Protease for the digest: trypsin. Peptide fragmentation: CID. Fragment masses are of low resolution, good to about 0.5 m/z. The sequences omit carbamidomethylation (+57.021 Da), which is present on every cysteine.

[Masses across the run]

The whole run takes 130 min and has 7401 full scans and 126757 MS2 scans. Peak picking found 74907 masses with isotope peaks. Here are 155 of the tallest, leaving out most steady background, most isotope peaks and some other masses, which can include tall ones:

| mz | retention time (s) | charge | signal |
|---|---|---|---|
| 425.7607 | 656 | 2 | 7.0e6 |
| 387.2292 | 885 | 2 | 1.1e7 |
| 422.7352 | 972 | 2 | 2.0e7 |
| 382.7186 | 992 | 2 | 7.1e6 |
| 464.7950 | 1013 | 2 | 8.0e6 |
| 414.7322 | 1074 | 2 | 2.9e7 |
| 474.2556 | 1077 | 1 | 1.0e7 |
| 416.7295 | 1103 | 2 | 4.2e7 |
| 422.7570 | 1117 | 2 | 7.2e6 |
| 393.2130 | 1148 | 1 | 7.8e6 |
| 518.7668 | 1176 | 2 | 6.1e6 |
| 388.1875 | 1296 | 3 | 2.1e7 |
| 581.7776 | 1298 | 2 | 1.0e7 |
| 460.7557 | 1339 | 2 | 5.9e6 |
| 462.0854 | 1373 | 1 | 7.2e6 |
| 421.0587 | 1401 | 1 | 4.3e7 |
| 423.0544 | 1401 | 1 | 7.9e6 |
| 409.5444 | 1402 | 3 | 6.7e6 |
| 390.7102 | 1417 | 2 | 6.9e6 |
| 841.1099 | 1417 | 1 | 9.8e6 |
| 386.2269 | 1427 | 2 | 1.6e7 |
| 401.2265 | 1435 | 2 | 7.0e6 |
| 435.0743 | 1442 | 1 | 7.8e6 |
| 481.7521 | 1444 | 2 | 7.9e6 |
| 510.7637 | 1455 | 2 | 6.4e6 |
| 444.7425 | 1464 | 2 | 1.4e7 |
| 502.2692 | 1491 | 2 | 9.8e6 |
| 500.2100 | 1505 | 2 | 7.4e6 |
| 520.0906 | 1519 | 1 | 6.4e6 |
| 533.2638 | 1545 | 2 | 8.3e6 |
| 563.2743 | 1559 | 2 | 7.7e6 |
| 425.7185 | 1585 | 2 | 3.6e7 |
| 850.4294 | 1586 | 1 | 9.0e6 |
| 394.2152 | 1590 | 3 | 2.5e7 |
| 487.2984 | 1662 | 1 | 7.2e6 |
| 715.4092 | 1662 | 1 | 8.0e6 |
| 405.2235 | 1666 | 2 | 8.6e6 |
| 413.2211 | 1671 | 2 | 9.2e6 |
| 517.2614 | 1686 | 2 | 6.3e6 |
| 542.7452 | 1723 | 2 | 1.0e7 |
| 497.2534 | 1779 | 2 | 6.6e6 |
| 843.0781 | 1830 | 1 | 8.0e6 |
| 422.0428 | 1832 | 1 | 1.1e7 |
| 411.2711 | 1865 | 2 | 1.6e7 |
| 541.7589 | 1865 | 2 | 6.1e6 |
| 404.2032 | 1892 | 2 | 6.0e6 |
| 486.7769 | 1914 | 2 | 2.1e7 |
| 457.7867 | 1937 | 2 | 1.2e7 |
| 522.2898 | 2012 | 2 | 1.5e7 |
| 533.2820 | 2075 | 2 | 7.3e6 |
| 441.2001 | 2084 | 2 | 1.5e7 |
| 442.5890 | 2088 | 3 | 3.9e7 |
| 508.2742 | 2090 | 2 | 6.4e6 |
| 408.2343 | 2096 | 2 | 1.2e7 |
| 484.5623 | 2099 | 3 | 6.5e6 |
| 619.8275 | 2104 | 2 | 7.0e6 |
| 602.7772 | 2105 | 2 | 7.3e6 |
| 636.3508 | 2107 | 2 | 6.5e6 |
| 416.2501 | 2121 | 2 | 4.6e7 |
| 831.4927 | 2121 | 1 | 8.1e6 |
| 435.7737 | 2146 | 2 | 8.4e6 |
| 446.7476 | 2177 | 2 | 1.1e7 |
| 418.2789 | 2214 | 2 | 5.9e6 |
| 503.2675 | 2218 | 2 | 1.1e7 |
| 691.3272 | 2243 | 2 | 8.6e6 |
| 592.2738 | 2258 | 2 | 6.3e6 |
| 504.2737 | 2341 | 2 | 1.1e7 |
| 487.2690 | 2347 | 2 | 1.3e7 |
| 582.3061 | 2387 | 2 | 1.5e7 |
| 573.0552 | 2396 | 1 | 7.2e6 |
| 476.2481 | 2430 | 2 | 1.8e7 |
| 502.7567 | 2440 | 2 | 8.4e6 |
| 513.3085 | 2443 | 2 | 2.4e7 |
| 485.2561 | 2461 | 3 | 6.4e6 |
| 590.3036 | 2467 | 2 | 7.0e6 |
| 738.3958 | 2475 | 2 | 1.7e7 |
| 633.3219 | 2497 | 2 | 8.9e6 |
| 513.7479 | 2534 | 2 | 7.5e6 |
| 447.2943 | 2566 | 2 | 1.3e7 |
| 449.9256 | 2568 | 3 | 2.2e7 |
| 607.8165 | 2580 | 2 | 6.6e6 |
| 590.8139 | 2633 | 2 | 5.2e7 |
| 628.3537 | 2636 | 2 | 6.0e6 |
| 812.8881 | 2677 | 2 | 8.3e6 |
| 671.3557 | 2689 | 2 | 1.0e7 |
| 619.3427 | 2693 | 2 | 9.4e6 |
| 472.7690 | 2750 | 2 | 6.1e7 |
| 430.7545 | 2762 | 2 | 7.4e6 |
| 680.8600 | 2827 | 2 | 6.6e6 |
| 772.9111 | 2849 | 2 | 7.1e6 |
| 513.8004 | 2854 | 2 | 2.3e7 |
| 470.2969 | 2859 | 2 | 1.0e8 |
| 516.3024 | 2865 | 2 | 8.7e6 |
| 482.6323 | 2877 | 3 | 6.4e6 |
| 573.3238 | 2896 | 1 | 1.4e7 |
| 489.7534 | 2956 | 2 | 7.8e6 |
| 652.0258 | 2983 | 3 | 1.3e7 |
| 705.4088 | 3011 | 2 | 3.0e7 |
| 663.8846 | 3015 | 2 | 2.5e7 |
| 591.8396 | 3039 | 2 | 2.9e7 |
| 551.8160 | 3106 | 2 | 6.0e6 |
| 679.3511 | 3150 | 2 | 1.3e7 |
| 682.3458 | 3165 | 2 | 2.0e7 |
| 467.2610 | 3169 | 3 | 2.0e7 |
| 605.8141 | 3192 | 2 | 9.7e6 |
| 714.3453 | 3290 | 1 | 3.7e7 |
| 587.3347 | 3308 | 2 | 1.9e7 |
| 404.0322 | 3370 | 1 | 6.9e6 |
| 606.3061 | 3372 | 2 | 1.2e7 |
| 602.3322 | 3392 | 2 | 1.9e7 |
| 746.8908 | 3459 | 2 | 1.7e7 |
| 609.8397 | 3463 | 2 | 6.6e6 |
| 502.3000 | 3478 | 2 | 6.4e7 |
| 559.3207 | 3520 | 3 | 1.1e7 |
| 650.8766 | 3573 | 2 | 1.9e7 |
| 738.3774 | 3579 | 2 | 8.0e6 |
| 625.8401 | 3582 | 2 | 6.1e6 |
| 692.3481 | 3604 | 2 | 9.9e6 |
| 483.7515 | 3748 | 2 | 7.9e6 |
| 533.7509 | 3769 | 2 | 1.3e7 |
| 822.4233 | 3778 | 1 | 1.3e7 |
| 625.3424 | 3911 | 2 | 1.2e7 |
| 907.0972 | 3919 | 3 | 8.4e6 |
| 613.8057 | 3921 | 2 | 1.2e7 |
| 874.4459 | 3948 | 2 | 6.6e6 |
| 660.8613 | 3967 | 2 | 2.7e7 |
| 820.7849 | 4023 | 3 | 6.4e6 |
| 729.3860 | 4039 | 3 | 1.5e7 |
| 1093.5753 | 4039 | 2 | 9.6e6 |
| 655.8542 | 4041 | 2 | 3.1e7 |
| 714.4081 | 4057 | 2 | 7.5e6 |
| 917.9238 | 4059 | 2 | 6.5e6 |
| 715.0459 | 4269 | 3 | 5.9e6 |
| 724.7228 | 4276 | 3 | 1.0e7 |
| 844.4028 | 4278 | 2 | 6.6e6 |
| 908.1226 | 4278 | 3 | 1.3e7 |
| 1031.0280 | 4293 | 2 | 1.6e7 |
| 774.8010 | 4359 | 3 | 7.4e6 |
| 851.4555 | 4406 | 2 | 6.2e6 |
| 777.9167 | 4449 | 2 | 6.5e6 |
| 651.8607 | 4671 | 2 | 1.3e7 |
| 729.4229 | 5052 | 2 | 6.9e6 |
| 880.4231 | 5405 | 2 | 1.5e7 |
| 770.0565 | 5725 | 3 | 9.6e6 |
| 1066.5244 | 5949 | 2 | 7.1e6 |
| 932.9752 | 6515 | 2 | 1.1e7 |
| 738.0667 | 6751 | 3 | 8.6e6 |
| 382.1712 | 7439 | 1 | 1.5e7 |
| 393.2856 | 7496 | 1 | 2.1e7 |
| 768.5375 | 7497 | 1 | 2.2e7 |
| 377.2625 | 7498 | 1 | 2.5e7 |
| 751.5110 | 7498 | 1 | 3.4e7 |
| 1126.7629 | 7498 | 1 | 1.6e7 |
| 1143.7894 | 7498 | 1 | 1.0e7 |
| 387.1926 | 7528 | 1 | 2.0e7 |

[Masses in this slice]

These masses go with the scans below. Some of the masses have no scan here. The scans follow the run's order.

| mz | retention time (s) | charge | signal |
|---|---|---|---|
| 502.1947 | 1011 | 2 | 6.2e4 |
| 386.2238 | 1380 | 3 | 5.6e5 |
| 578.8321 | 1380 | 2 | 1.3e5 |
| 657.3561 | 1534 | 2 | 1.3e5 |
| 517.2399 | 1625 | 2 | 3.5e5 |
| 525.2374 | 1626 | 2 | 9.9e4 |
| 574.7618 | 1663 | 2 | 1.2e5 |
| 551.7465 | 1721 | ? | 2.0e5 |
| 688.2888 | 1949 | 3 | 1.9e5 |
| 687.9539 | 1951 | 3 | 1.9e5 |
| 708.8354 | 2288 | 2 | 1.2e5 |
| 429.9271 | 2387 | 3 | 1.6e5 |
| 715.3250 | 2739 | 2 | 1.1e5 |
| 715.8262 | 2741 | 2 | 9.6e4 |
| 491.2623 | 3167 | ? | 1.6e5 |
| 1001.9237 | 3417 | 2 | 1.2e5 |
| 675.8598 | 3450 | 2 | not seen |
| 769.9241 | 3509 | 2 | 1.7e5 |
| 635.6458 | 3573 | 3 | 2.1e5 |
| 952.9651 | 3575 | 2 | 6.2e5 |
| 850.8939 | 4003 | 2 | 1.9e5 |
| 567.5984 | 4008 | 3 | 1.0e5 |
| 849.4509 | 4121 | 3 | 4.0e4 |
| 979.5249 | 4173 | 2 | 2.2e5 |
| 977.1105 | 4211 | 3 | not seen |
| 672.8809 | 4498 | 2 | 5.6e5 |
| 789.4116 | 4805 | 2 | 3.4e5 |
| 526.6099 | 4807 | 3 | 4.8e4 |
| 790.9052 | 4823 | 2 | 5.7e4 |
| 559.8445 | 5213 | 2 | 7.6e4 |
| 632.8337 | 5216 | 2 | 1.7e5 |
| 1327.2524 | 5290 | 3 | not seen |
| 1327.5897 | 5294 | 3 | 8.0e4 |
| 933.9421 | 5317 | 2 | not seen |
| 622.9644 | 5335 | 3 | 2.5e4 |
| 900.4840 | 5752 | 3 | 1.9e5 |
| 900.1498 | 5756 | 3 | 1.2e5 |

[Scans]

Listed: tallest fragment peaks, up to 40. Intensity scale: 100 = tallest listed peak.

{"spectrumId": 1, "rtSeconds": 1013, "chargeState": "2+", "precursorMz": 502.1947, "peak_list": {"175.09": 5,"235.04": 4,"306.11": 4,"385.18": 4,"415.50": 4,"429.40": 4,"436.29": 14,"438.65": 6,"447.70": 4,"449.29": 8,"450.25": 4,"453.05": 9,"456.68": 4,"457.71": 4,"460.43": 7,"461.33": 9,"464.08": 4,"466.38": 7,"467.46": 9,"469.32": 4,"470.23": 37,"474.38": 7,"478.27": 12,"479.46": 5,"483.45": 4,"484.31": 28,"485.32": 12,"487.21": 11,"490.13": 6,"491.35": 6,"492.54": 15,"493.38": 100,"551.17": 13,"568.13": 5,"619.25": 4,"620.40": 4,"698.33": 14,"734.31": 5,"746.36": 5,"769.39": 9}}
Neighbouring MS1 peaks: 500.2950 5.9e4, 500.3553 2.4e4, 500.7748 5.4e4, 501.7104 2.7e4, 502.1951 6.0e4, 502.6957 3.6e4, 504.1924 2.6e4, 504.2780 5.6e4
Peaks accounted for: 175.09 (y1) | 436.29 (y4) | 551.17 (y5) | 698.33 (y6) | 769.39 (y7) | 385.18 (y7²⁺) | 235.04 (b2) | 306.11 (b3) | 453.05 (b4) | 568.13 (b5) | 493.38 (p-H2O²⁺)
Proposed sequence: M[+15.9949]SAM[+15.9949]DSSSR
Reliability: very high

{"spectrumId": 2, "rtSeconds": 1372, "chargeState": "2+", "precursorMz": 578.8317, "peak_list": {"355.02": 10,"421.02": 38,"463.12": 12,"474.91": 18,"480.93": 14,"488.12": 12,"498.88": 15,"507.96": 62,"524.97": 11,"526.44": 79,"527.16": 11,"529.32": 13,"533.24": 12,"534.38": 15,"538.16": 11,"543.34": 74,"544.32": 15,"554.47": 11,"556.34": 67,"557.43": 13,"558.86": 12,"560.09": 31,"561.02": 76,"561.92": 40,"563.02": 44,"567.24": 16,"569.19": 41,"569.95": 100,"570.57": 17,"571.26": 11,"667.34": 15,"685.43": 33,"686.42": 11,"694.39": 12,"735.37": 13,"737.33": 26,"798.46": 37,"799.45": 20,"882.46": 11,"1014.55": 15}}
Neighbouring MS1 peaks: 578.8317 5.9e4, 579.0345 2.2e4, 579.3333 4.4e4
Peaks accounted for: 556.34 (y5) | 685.43 (y6) | 798.46 (y7) | 1014.55 (y9) | 507.96 (y9²⁺) | 543.34 (y10²⁺) | 882.46 (b9) | 667.34 (y6-H2O) | 569.95 (p-H2O²⁺) | 557.43 (y5 isotope) | 686.42 (y6 isotope) | 799.45 (y7 isotope)
Proposed sequence: AASEIEPALKK
Reliability: very high

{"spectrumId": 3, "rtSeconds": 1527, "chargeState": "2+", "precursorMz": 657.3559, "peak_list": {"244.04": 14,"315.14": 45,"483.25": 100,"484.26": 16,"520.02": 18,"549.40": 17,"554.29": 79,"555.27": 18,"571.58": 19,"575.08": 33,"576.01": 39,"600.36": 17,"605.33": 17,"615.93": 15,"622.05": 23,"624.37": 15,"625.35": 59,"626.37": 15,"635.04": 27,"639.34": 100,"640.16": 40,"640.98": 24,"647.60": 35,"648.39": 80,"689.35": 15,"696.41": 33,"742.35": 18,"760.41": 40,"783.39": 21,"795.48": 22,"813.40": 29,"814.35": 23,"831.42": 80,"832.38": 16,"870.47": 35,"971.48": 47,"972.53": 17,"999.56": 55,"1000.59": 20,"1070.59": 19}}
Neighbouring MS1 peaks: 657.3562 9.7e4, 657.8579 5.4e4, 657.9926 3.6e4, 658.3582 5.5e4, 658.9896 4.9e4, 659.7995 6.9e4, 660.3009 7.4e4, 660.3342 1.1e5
Peaks accounted for: 315.14 (y3) | 483.25 (y5) | 554.29 (y6) | 625.35 (y7) | 696.41 (y8) | 783.39 (y9) | 870.47 (y10) | 971.48 (y11) | 1070.59 (y12) | 244.04 (b3) | 689.35 (b8) | 760.41 (b9) | 831.42 (b10) | 999.56 (b12) | 600.36 (b7-H2O) | 742.35 (b9-H2O) | 813.40 (b10-H2O) | 648.39 (p-H2O²⁺) | 484.26 (y5 isotope) | 555.27 (y6 isotope) | 626.37 (y7 isotope) | 832.38 (b10 isotope) | 972.53 (y11 isotope) | 1000.59 (b12 isotope)
Proposed sequence: SGVVTSSAAAPAPAK
Reliability: very high

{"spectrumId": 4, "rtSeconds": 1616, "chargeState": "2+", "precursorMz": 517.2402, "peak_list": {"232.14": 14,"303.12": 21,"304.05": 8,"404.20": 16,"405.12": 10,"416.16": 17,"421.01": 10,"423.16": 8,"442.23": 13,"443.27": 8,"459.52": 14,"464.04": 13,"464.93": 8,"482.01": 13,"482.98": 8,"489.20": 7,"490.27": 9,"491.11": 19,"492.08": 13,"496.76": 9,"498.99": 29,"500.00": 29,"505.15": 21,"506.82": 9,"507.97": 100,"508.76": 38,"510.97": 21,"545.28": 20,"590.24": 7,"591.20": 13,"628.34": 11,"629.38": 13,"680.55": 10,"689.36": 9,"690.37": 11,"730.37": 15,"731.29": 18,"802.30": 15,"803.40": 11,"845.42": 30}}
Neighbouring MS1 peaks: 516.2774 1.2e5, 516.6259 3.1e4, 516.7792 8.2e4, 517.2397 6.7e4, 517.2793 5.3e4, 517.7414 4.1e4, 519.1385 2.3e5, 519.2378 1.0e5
Peaks accounted for: 232.14 (y2) | 303.12 (y3) | 416.16 (y4) | 545.28 (y5) | 730.37 (y7) | 845.42 (y8) | 423.16 (y8²⁺) | 304.05 (b3) | 489.20 (b5) | 731.29 (b7) | 802.30 (b8) | 590.24 (a6) | 507.97 (p-H2O²⁺)
Proposed sequence: GMDGQELAGR
Reliability: very high

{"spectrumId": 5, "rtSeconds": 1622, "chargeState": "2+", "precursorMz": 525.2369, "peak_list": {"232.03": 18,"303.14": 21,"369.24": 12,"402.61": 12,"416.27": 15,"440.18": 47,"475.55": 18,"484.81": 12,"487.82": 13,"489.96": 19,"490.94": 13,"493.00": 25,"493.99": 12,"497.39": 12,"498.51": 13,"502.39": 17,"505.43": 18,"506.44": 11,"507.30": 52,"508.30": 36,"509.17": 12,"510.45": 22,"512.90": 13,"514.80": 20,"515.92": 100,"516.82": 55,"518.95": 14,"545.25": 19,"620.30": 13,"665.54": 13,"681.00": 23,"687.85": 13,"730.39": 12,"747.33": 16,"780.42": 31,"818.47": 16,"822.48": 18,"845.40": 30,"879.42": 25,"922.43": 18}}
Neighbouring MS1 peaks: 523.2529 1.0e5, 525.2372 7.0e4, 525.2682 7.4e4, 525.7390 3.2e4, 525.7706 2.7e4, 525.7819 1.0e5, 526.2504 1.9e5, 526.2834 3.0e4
Compared with scan 4, this peptide measures about 15.99 Da heavier. The peaks in common include that scan's y2, y3, y4, y5, y7 and y8. Shifted by that mass: that scan's b7 to 747.33, b8 to 818.47.
Peaks accounted for: 232.03 (y2) | 303.14 (y3) | 416.27 (y4) | 545.25 (y5) | 730.39 (y7) | 845.40 (y8) | 747.33 (b7) | 818.47 (b8) | 515.92 (p-H2O²⁺)
Proposed sequence: GM[+15.9949]DGQELAGR
Reliability: very high

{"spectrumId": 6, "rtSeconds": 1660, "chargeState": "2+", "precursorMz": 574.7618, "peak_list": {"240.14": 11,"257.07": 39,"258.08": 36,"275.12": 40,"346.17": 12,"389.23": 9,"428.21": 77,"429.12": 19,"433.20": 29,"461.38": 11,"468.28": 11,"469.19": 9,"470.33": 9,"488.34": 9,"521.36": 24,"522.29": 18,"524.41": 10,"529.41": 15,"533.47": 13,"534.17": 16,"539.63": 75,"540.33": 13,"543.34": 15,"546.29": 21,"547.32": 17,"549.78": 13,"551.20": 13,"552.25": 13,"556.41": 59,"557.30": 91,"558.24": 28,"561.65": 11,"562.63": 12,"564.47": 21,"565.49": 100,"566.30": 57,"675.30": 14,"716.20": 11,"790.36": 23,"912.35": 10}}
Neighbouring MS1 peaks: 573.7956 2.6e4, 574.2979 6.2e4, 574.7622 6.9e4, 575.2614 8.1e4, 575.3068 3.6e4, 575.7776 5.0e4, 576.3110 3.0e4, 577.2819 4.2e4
Peaks accounted for: 346.17 (y3) | 433.20 (y4) | 546.29 (y5) | 675.30 (y6) | 790.36 (y7) | 716.20 (b7) | 565.49 (p-H2O²⁺)
Proposed sequence: GDSVDELSNGR
Reliability: very high

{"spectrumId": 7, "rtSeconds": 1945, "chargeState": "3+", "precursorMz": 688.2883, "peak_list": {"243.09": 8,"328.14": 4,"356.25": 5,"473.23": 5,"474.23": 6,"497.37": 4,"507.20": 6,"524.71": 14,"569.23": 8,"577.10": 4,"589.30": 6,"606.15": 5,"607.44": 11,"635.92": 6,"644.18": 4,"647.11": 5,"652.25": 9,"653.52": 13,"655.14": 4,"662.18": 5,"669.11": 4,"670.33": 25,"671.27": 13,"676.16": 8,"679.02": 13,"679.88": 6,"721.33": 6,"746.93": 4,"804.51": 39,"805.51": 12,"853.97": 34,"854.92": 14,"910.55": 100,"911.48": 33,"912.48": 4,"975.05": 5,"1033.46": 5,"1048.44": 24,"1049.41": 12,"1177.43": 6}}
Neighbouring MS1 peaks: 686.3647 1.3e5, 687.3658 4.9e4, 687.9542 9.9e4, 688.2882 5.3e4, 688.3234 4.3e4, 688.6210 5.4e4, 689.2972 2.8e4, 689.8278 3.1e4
Peaks accounted for: 746.93 (y12²⁺) | 804.51 (y13²⁺) | 853.97 (y14²⁺) | 910.55 (y15²⁺) | 607.44 (y15³⁺) | 975.05 (y16²⁺) | 243.09 (b2) | 356.25 (b3) | 328.14 (a3) | 670.33 (a6)
Proposed sequence: LELVDQDEEGHCNSECK with an M+1 precursor
Reliability: high

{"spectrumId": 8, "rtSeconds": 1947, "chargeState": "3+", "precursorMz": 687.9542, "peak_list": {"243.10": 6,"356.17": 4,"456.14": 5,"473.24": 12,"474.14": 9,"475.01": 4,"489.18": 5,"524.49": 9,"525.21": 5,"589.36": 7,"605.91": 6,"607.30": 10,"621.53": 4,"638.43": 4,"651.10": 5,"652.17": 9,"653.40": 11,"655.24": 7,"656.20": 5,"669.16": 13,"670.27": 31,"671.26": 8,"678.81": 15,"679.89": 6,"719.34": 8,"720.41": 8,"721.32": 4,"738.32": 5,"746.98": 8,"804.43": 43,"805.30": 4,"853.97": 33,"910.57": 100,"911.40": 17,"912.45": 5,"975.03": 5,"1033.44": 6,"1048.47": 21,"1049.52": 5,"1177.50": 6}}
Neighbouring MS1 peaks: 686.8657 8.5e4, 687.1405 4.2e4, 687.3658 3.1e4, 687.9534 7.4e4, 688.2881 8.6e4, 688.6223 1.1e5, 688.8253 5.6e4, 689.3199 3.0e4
Peaks accounted for: 746.98 (y12²⁺) | 804.43 (y13²⁺) | 853.97 (y14²⁺) | 910.57 (y15²⁺) | 607.30 (y15³⁺) | 975.03 (y16²⁺) | 243.10 (b2) | 356.17 (b3)
Proposed sequence: LELVDQDEEGHCNSECK
Reliability: high

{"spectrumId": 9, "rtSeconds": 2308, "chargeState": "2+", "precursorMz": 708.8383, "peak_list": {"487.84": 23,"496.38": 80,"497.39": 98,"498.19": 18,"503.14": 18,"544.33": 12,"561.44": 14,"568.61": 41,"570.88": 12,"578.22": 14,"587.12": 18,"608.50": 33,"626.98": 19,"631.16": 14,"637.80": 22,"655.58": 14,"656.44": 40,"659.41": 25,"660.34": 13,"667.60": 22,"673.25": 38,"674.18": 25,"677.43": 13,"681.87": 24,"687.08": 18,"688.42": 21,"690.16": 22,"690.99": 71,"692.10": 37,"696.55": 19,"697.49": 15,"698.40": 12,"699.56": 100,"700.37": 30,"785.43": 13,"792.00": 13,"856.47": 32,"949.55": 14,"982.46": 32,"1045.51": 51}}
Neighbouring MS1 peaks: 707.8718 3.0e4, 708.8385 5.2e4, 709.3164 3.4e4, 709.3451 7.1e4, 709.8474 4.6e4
Peaks accounted for: 503.14 (y4) | 631.16 (y5) | 1045.51 (y9) | 637.80 (y12²⁺) | 544.33 (b7) | 673.25 (b8) | 699.56 (p-H2O²⁺)
Proposed sequence: AAGDGGDELQNTLR
Reliability: high

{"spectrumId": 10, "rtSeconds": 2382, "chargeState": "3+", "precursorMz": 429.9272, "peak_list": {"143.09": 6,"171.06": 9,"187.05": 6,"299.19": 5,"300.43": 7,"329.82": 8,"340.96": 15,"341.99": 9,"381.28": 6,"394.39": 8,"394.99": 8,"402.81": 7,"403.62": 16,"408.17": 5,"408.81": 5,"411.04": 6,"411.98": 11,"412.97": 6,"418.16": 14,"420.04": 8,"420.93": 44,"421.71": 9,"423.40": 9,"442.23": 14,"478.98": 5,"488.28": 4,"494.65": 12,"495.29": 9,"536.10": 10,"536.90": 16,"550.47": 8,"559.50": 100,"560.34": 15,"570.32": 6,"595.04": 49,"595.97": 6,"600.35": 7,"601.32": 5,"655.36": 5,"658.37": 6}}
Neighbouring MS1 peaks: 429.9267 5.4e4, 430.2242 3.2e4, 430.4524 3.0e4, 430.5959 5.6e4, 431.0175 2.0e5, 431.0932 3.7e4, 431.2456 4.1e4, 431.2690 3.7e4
Peaks accounted for: 600.35 (y6) | 420.93 (y8²⁺) | 494.65 (y9²⁺) | 559.50 (y10²⁺) | 595.04 (y11²⁺) | 171.06 (b2) | 550.47 (y10-H2O²⁺) | 143.09 (a2)
Proposed sequence: VAEFLKPGVTVK
Reliability: high

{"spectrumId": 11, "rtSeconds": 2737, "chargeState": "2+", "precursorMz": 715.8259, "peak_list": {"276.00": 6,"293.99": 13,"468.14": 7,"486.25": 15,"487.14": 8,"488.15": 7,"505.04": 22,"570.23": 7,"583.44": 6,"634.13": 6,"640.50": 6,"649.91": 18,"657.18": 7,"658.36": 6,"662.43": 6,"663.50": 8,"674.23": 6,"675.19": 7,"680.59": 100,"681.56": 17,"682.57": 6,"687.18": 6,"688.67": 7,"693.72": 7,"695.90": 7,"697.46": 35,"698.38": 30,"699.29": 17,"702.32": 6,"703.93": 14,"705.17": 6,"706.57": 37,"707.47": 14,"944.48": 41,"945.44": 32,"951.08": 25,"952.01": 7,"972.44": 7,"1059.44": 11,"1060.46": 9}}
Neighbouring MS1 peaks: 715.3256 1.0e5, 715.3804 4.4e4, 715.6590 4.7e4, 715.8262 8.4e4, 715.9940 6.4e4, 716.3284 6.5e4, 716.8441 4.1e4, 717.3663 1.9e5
Peaks accounted for: 570.23 (y5) | 657.18 (y6) | 972.44 (y9) | 1059.44 (y10) | 649.91 (b13²⁺ or y13-H2O²⁺) | 706.57 (p-H2O²⁺) | 1060.46 (y10 isotope)
Proposed sequence: LDAASSDLSGHDEL with an M+1 precursor
Reliability: moderate

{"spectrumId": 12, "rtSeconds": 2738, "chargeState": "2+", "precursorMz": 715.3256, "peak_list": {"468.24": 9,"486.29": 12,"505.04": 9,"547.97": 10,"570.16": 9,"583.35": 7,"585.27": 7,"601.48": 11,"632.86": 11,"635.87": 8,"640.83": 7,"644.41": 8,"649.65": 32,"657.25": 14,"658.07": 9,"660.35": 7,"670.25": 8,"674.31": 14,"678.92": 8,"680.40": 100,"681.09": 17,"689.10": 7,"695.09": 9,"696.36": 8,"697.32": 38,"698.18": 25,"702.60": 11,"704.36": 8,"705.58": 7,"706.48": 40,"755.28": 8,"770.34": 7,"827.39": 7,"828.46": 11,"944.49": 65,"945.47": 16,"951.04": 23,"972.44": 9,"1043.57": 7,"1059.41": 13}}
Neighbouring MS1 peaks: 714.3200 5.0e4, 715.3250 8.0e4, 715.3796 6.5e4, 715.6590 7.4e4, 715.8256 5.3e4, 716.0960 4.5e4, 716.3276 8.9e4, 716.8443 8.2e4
Peaks accounted for: 570.16 (y5) | 657.25 (y6) | 770.34 (y7) | 972.44 (y9) | 1059.41 (y10) | 601.48 (y12²⁺) | 660.35 (b7) | 585.27 (b12²⁺) | 755.28 (b8-H2O) | 649.65 (b13²⁺ or y13-H2O²⁺) | 706.48 (p-H2O²⁺)
Proposed sequence: LDAASSDLSGHDEL
Reliability: very high

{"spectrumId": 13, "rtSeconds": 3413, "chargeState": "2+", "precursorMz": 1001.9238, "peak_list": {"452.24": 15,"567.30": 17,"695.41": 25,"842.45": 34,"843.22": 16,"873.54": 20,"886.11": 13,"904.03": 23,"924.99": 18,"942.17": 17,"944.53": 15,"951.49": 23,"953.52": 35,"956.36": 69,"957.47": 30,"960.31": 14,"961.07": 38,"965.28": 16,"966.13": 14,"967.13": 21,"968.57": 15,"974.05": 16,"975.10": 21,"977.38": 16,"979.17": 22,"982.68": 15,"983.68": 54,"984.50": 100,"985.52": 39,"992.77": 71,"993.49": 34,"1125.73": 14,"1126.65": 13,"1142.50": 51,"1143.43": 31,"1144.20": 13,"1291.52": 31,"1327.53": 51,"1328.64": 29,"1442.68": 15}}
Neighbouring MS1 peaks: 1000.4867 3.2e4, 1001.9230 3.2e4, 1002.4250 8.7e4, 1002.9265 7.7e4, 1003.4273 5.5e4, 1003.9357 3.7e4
Peaks accounted for: 452.24 (y4) | 567.30 (y5) | 695.41 (y6) | 842.45 (y7) | 956.36 (y8) | 1142.50 (y9) | 1327.53 (y11) | 1442.68 (y12) | 873.54 (y15²⁺) | 1291.52 (b11-NH3) | 992.77 (p-H2O²⁺) | 957.47 (y8 isotope) | 1143.43 (y9 isotope) | 1328.64 (y11 isotope)
Proposed sequence: QESDTDGQWNFQDGTFK
Reliability: very high

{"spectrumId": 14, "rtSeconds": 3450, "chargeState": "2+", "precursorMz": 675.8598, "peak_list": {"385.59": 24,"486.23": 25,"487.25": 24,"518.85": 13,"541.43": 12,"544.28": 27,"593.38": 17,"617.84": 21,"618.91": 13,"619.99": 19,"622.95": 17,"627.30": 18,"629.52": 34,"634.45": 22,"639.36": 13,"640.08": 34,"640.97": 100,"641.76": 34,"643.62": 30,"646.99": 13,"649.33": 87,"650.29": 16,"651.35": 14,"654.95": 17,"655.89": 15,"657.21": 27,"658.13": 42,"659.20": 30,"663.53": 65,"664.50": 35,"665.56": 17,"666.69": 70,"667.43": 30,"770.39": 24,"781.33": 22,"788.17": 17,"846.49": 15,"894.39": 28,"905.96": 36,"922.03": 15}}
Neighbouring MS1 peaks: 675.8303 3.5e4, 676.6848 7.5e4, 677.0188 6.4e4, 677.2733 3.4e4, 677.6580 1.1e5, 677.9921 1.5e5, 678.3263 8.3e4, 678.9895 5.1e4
Peaks accounted for: 781.33 (y6) | 894.39 (y7) | 518.85 (y9²⁺) | 666.69 (p-H2O²⁺)
Proposed sequence: DAQAALDHLLQR
Reliability: high

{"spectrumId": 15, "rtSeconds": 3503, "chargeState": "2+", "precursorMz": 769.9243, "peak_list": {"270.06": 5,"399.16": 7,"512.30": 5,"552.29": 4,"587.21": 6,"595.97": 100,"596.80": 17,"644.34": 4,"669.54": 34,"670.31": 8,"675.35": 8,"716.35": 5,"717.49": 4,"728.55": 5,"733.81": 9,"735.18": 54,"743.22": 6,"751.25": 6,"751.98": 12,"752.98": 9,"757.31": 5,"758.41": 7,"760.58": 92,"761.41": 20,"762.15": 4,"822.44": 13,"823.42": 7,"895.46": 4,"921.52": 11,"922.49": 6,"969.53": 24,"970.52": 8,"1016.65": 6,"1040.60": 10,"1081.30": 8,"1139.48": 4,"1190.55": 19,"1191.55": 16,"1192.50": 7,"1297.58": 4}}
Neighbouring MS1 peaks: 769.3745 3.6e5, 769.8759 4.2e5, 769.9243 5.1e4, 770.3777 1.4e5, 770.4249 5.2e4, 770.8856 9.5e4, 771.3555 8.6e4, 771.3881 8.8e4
Peaks accounted for: 644.34 (y6) | 969.53 (y9) | 1040.60 (y10) | 1297.58 (y13) | 895.46 (b9) | 552.29 (b6-H2O) | 760.58 (p-H2O²⁺) | 970.52 (y9 isotope)
Proposed sequence: LQGSLAPLDPATLDK
Reliability: high

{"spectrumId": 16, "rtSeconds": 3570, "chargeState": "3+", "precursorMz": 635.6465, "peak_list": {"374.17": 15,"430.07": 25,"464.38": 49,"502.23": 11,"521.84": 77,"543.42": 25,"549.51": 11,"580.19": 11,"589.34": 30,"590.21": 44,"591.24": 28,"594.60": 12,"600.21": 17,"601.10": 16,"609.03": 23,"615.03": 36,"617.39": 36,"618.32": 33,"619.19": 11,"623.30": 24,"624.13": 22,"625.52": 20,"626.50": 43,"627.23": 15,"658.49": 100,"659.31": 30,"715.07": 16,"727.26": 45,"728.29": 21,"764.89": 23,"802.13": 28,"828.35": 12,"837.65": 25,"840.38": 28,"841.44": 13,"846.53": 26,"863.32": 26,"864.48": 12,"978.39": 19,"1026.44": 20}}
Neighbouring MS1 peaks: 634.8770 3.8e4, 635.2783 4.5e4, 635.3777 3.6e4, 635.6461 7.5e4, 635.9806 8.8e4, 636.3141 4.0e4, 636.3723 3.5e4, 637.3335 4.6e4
Peaks accounted for: 374.17 (y4) | 502.23 (y5) | 589.34 (y6) | 464.38 (y9²⁺) | 521.84 (y10²⁺) | 615.03 (y11²⁺) | 658.49 (y12²⁺) | 715.07 (y13²⁺) | 590.21 (b5) | 863.32 (b7) | 978.39 (b8) | 802.13 (b14²⁺) | 837.65 (b15²⁺) | 828.35 (b15-H2O²⁺) | 864.48 (b7 isotope)
Proposed sequence: FNSQLSWDPQISQAAGR
Reliability: very high

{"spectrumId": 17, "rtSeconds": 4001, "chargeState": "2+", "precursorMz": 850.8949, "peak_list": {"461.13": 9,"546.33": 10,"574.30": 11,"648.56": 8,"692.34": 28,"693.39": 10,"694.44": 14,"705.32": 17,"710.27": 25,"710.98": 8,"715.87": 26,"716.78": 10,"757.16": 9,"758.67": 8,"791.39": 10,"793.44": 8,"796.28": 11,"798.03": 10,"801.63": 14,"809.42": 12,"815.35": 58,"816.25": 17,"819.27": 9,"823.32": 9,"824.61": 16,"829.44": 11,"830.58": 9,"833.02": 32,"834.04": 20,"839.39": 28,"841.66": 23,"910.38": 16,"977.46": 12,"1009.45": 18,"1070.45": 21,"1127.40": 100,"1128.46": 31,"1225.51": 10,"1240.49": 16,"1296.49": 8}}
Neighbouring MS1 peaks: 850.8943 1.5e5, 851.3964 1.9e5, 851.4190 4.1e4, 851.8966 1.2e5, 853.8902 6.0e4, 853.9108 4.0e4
Peaks accounted for: 692.34 (y6) | 839.39 (y7) | 910.38 (y8) | 1070.45 (y9) | 1127.40 (y10) | 1240.49 (y11) | 694.44 (y12²⁺) | 461.13 (b4) | 574.30 (b5) | 791.39 (b7) | 1009.45 (b9) | 1225.51 (b11) | 1296.49 (b12) | 546.33 (a5) | 693.39 (y6 isotope) | 1128.46 (y10 isotope)
Proposed sequence: LAEFLGCAFSEAEEK
Reliability: very high

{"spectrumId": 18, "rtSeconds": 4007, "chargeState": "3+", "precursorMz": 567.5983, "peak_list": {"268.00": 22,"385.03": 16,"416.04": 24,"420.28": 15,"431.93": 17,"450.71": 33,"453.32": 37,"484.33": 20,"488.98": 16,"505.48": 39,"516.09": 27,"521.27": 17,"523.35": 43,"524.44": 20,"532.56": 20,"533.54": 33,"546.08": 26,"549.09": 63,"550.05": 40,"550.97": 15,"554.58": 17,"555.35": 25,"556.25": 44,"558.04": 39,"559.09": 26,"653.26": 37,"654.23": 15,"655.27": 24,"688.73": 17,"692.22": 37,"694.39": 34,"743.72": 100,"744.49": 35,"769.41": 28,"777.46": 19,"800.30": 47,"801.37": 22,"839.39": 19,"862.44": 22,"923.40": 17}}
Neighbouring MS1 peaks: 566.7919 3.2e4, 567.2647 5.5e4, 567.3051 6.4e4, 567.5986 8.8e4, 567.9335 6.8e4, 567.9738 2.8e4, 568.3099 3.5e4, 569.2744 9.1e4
Peaks accounted for: 653.26 (y5) | 800.30 (y6) | 523.35 (y8²⁺) | 556.25 (b5) | 655.27 (b6) | 769.41 (b7) | 385.03 (b7²⁺) | 450.71 (b8²⁺) | 777.46 (b13²⁺) | 521.27 (y4-NH3) | 654.23 (y5 isotope) | 801.37 (y6 isotope)
Proposed sequence: SHIFAVNMFDDFEK with an M+1 precursor
Reliability: high

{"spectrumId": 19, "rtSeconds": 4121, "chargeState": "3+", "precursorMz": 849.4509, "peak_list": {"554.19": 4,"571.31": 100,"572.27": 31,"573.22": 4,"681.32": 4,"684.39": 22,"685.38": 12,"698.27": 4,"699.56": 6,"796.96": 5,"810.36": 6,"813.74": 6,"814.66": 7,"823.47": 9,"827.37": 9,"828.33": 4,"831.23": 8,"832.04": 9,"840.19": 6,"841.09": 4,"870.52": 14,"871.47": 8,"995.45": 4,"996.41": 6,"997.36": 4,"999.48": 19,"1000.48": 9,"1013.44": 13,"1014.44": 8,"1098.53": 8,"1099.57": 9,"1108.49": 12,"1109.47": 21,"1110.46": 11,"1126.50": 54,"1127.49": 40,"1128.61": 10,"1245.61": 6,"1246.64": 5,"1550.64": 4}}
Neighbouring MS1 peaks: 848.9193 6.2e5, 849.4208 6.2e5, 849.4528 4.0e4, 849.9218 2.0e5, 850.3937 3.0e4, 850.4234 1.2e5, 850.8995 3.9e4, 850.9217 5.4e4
Peaks accounted for: 1108.49 (y22²⁺) | 796.96 (b16²⁺) | 554.19 (b5-H2O) | 1099.57 (y22-NH3²⁺ or y22-H2O²⁺)
Proposed sequence: GSWIKPGAAIIDVGINPVDDPASPR with an M+1 precursor
Reliability: very low
Also possible: TALVDAASVSSLMTTTEAIIVEVPK, very low
The evidence is split between these peptides.

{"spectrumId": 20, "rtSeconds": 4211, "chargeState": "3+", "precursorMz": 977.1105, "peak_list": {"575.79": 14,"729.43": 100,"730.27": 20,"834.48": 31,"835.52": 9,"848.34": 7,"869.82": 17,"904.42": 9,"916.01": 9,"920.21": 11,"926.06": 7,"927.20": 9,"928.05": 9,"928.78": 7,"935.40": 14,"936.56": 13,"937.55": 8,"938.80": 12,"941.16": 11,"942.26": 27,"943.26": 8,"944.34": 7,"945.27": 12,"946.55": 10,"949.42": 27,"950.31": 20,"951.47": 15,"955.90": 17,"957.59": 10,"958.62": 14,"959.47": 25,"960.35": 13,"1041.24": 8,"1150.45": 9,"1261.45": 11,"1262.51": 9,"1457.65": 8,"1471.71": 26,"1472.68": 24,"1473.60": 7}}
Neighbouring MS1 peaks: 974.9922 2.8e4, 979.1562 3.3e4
Peaks accounted for: 1150.45 (y11) | 575.79 (y11²⁺) | 1457.65 (y14) | 729.43 (y14²⁺) | 834.48 (y16²⁺) | 869.82 (y17²⁺) | 949.42 (y19²⁺) | 1041.24 (y21²⁺) | 848.34 (b8) | 945.27 (b9) | 1261.45 (b13) | 1471.71 (b15) | 938.80 (b19²⁺) | 927.20 (b9-H2O) | 1262.51 (b13 isotope) | 1472.68 (b15 isotope)
Proposed sequence: TGALFNDEPSSAAPLPPLPGEDDESGCGK with an M+1 precursor
Reliability: high

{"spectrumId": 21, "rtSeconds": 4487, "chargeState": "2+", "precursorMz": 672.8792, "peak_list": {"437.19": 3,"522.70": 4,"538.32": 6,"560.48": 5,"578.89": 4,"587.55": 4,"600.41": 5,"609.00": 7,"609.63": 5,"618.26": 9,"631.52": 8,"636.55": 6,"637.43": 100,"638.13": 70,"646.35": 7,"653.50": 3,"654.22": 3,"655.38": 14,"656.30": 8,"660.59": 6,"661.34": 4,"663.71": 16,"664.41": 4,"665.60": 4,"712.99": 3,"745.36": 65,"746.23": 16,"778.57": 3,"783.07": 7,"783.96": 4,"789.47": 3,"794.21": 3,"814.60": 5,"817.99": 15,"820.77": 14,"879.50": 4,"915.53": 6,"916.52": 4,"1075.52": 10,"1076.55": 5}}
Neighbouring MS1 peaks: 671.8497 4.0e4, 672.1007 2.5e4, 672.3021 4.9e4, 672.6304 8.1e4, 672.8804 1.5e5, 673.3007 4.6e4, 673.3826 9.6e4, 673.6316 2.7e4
Peaks accounted for: 600.41 (y5) | 814.60 (y7) | 915.53 (y8) | 1075.52 (y9) | 538.32 (y9²⁺) | 646.35 (b6) | 745.36 (b7) | 618.26 (a6) | 663.71 (p-H2O²⁺) | 746.23 (b7 isotope) | 916.52 (y8 isotope) | 1076.55 (y9 isotope)
Proposed sequence: LGVCTDVLNLLK
Reliability: very high

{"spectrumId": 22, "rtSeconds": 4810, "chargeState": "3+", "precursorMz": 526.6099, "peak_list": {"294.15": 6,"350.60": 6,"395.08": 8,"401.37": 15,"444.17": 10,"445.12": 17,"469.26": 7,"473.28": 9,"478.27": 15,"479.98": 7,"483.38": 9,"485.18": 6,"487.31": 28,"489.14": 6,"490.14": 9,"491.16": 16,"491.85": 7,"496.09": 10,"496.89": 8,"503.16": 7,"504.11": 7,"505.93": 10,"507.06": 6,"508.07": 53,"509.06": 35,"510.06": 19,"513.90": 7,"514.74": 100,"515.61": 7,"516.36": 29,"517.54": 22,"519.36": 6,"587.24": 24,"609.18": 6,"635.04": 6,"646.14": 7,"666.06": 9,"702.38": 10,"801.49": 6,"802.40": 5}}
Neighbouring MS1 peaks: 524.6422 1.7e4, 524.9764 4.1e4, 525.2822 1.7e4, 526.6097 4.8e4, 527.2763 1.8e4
Peaks accounted for: 516.36 (y4) | 801.49 (y7) | 491.16 (b4) | 496.09 (b9²⁺) | 702.38 (b13²⁺) | 473.28 (b4-H2O) | 401.37 (y3 or y7²⁺) | 487.31 (y9²⁺ or b9-H2O²⁺) | 587.24 (y5 or b5-H2O)
Proposed sequence: EVDFNTATLADILR
Reliability: very high

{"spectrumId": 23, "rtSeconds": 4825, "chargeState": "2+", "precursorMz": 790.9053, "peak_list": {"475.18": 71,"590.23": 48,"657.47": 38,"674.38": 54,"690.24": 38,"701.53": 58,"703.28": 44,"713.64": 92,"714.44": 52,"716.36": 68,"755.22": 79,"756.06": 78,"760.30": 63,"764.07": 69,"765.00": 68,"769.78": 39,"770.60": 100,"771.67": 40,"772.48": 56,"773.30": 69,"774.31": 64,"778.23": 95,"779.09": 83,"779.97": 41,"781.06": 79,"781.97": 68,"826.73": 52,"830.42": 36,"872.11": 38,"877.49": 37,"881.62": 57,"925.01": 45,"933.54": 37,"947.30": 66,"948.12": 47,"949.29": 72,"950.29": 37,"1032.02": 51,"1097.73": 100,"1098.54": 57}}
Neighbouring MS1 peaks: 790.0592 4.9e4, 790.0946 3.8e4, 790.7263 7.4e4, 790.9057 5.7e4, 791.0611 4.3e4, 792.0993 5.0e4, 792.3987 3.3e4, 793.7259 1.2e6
Peaks accounted for: 475.18 (y4) | 590.23 (y5) | 703.28 (y6) | 877.49 (b7)
Proposed sequence: LLDFCDILDVQTK with an M+1 precursor
Reliability: low

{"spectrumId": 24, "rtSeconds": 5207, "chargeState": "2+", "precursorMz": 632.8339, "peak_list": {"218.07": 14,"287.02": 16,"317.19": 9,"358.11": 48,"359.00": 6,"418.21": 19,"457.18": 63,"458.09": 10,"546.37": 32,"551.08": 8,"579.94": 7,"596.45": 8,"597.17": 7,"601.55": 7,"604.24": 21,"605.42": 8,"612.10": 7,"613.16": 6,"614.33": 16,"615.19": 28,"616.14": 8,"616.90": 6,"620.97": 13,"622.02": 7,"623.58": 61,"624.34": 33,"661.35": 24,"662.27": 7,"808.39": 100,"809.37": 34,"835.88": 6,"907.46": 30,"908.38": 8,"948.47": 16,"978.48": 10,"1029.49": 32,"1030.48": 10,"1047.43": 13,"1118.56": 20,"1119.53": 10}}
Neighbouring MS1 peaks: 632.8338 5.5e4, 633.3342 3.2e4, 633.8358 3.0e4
Peaks accounted for: 218.07 (y2) | 317.19 (y3) | 418.21 (y4) | 546.37 (y5) | 661.35 (y6) | 808.39 (y7) | 907.46 (y8) | 978.48 (y9) | 287.02 (b2) | 358.11 (b3) | 457.18 (b4) | 604.24 (b5) | 948.47 (b8) | 1047.43 (b9) | 1118.56 (b10) | 1029.49 (b9-H2O) | 623.58 (p-H2O²⁺) | 359.00 (b3 isotope) | 458.09 (b4 isotope) | 605.42 (b5 isotope) | 662.27 (y6 isotope) | 809.37 (y7 isotope) | 908.38 (y8 isotope) | 1119.53 (b10 isotope)
Proposed sequence: [+42.0106]-MLAVFDQTVAK
Reliability: very high

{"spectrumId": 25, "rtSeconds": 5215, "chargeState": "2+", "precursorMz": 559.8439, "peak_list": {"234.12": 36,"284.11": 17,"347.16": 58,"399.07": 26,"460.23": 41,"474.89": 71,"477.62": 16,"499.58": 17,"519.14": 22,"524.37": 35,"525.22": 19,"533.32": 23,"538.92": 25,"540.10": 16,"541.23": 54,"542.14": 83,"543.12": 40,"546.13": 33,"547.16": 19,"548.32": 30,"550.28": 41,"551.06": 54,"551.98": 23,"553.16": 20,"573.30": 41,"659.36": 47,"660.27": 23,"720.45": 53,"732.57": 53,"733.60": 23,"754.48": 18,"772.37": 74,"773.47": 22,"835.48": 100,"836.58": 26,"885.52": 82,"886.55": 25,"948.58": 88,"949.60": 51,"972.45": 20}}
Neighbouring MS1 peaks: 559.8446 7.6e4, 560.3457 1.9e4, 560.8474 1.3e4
Peaks accounted for: 234.12 (y2) | 347.16 (y3) | 460.23 (y4) | 573.30 (y5) | 720.45 (y6) | 835.48 (y7) | 948.58 (y8) | 474.89 (y8²⁺) | 284.11 (b3) | 399.07 (b4) | 546.13 (b5) | 659.36 (b6) | 772.37 (b7) | 885.52 (b8) | 972.45 (b9) | 754.48 (b7-H2O) | 551.06 (p-H2O²⁺) | 660.27 (b6 isotope) | 773.47 (b7 isotope) | 836.58 (y7 isotope) | 886.55 (b8 isotope) | 949.60 (y8 isotope)
Proposed sequence: GLLDFILISK
Reliability: very high

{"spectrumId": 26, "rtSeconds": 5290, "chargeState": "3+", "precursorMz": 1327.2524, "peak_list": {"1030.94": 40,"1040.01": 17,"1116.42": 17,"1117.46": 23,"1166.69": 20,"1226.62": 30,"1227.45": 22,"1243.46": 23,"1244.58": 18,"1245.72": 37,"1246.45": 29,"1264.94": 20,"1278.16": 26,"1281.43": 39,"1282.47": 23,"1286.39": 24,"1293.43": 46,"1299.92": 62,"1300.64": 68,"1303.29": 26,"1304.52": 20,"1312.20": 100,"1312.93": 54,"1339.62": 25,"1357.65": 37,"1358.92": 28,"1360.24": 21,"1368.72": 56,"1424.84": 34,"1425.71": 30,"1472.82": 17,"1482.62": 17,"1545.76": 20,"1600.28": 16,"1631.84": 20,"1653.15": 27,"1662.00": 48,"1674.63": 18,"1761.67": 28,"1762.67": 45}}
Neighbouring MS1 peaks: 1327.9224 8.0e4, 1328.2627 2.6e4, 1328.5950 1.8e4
Peaks accounted for: 1243.46 (y10) | 1300.64 (y11) | 1030.94 (y18²⁺) | 1117.46 (y20²⁺) | 1368.72 (y24²⁺) | 1662.00 (y29²⁺) | 1761.67 (y31²⁺) | 1472.82 (b14) | 1226.62 (b12-H2O or y10-NH3) | 1312.20 (y23²⁺ or b24²⁺) | 1339.62 (y12-H2O or b13-H2O) | 1357.65 (y12 or b13) | 1360.24 (b26-H2O²⁺ or y24-NH3²⁺)
Proposed sequence: TGSLVSLSEQELIDCDTADNEGCQGGLMDNAFEYIK
Reliability: high

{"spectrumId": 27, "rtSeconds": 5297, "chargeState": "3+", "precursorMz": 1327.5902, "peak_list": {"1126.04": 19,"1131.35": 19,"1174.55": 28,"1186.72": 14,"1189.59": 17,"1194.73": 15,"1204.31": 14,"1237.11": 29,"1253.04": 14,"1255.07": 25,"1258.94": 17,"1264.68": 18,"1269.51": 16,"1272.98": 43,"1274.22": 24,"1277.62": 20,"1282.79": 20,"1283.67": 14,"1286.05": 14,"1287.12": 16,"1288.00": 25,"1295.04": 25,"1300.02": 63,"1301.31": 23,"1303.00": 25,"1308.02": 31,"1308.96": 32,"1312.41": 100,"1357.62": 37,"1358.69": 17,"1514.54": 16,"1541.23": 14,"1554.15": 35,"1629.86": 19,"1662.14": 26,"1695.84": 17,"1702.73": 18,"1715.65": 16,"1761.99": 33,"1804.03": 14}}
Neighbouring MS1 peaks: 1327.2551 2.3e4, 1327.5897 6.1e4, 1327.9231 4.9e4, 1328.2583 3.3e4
Peaks accounted for: 1357.62 (y12) | 1702.73 (y15) | 1174.55 (y21²⁺) | 1554.15 (y27²⁺) | 1662.14 (y29²⁺) | 1761.99 (y31²⁺) | 1131.35 (b11) | 1303.00 (b24-H2O²⁺ or y23-H2O²⁺) | 1312.41 (y23²⁺ or b24²⁺) | 1358.69 (y12 isotope)
Proposed sequence: TGSLVSLSEQELIDCDTADNEGCQGGLMDNAFEYIK with an M+1 precursor
Reliability: low
Also possible: TGSLVSLSEQELIDCDTADNEGCQGGLMDN[+0.9840]AFEYIK, very low
Either deamidation, or the instrument picked a heavier isotope.

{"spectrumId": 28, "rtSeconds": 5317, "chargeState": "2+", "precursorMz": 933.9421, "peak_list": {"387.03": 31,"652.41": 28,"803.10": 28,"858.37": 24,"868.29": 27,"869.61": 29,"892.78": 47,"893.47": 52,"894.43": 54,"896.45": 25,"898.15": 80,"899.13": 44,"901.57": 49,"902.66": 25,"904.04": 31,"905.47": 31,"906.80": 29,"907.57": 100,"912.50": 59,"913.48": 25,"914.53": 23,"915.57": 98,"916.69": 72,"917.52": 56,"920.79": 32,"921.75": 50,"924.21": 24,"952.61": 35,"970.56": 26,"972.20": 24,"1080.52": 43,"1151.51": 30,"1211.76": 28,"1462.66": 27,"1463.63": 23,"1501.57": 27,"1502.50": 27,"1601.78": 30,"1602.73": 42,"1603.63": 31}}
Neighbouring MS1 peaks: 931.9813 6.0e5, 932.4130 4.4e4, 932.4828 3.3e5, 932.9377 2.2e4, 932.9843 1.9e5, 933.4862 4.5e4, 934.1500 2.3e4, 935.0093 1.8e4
Peaks accounted for: 652.41 (y5) | 896.45 (y7) | 1080.52 (y9) | 970.56 (b9) | 924.21 (p-H2O²⁺)
Proposed sequence: NDCDPALAILMEYVNK with an M+1 precursor
Reliability: low

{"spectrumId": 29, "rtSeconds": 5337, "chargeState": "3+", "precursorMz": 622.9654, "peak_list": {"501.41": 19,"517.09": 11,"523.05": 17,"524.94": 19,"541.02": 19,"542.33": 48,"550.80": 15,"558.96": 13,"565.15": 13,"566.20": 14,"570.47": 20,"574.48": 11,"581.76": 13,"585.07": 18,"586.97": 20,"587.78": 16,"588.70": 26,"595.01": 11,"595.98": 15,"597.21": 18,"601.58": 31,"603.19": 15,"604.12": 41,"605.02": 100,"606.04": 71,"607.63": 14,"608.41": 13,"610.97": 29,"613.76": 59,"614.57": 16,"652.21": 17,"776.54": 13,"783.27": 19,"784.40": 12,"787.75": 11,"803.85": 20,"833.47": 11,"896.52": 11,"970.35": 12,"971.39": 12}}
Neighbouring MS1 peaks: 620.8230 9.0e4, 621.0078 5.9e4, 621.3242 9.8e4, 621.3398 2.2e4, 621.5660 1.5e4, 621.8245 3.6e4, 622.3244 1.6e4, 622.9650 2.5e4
Peaks accounted for: 523.05 (y4) | 652.21 (y5) | 783.27 (y6) | 896.52 (y7) | 541.02 (y9²⁺) | 597.21 (y10²⁺) | 970.35 (b9) | 542.33 (b10²⁺) | 607.63 (b11²⁺) | 585.07 (b5-NH3) | 784.40 (y6 isotope)
Proposed sequence: NDCDPALAILMEYVNK with an M+1 precursor
Reliability: high

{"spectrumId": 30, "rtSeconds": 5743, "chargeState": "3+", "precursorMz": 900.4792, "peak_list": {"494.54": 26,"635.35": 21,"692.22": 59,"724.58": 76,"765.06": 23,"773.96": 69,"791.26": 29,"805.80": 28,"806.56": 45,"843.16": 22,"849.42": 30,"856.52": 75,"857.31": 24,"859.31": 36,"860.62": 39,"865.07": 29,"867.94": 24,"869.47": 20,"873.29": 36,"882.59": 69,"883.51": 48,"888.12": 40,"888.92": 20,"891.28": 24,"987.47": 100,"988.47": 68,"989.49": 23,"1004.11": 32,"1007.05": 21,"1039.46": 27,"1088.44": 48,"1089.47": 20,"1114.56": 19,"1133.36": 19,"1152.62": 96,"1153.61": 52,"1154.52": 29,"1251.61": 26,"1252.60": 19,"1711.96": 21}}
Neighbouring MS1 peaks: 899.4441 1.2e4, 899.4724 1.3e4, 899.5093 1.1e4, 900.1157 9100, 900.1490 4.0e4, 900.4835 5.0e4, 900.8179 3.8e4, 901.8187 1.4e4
Peaks accounted for: 635.35 (y5) | 692.22 (y6) | 791.26 (y7) | 987.47 (y9) | 1088.44 (y10) | 1251.61 (y11) | 773.96 (y14²⁺) | 1039.46 (b9) | 1152.62 (b10) | 724.58 (b13²⁺) | 805.80 (b14²⁺) | 1711.96 (b15) | 856.52 (b15²⁺) | 1004.11 (b18²⁺) | 873.29 (y8-NH3) | 765.06 (y14-H2O²⁺) | 1007.05 (y18-H2O²⁺) | 988.47 (y9 isotope) | 1089.47 (y10 isotope) | 1153.61 (b10 isotope) | 1252.60 (y11 isotope)
Proposed sequence: LLIDNVEELLPVVYTPVVGEACQK with an M+1 precursor
Reliability: moderate

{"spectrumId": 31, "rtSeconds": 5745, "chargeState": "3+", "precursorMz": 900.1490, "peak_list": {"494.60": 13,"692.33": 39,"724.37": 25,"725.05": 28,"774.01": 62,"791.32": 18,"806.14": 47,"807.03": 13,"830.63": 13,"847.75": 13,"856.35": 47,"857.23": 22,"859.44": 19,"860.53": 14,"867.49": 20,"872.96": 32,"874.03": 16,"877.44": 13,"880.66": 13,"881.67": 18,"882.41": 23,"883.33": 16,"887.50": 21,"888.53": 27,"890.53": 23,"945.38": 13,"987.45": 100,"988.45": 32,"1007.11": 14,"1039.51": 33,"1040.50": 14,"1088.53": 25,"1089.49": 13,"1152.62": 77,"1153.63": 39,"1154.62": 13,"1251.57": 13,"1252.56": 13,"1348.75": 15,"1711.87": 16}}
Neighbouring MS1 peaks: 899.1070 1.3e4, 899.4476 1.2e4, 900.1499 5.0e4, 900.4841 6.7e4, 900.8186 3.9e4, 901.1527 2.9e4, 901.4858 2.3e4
Peaks accounted for: 692.33 (y6) | 791.32 (y7) | 890.53 (y8) | 987.45 (y9) | 1088.53 (y10) | 1251.57 (y11) | 774.01 (y14²⁺) | 830.63 (y15²⁺) | 1039.51 (b9) | 1152.62 (b10) | 1348.75 (b12) | 724.37 (b13²⁺) | 806.14 (b14²⁺) | 1711.87 (b15) | 856.35 (b15²⁺) | 1007.11 (y18-H2O²⁺) | 988.45 (y9 isotope) | 1040.50 (b9 isotope) | 1089.49 (y10 isotope) | 1153.63 (b10 isotope) | 1252.56 (y11 isotope)
Proposed sequence: LLIDNVEELLPVVYTPVVGEACQK
Reliability: high

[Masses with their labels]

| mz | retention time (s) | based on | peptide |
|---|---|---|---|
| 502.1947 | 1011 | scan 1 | M[+15.9949]SAM[+15.9949]DSSSR |
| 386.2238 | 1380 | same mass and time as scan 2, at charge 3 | AASEIEPALKK |
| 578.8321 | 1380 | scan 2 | AASEIEPALKK |
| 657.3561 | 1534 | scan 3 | SGVVTSSAAAPAPAK |
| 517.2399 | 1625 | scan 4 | GMDGQELAGR |
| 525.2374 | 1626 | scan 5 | GM[+15.9949]DGQELAGR |
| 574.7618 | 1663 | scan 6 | GDSVDELSNGR |
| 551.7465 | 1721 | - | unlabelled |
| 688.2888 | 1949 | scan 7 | LELVDQDEEGHCNSECK with an M+1 precursor |
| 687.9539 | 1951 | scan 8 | LELVDQDEEGHCNSECK |
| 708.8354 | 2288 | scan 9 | AAGDGGDELQNTLR |
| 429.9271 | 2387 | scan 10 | VAEFLKPGVTVK |
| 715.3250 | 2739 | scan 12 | LDAASSDLSGHDEL |
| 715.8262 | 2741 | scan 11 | LDAASSDLSGHDEL with an M+1 precursor (uncertain) |
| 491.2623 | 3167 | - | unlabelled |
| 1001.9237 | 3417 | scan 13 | QESDTDGQWNFQDGTFK |
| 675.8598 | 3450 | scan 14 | DAQAALDHLLQR |
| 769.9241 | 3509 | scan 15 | LQGSLAPLDPATLDK |
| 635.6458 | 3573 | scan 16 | FNSQLSWDPQISQAAGR |
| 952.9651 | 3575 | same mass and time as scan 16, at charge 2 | FNSQLSWDPQISQAAGR |
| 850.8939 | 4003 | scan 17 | LAEFLGCAFSEAEEK |
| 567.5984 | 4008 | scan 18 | SHIFAVNMFDDFEK with an M+1 precursor |
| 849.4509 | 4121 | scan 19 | GSWIKPGAAIIDVGINPVDDPASPR with an M+1 precursor (only a guess) |
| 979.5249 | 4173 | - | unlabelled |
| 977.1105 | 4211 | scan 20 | TGALFNDEPSSAAPLPPLPGEDDESGCGK with an M+1 precursor |
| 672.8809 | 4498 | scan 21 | LGVCTDVLNLLK |
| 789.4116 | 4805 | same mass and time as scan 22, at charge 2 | EVDFNTATLADILR |
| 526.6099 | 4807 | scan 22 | EVDFNTATLADILR |
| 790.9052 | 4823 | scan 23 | LLDFCDILDVQTK with an M+1 precursor (only a guess) |
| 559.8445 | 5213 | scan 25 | GLLDFILISK |
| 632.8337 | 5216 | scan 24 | [+42.0106]-MLAVFDQTVAK |
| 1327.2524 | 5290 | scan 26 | TGSLVSLSEQELIDCDTADNEGCQGGLMDNAFEYIK |
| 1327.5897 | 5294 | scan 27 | TGSLVSLSEQELIDCDTADNEGCQGGLMDNAFEYIK with an M+1 precursor (only a guess) |
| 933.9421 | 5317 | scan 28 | NDCDPALAILMEYVNK with an M+1 precursor (only a guess) |
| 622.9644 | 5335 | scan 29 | NDCDPALAILMEYVNK with an M+1 precursor |
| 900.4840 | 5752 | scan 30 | LLIDNVEELLPVVYTPVVGEACQK with an M+1 precursor (uncertain) |
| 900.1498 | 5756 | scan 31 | LLIDNVEELLPVVYTPVVGEACQK |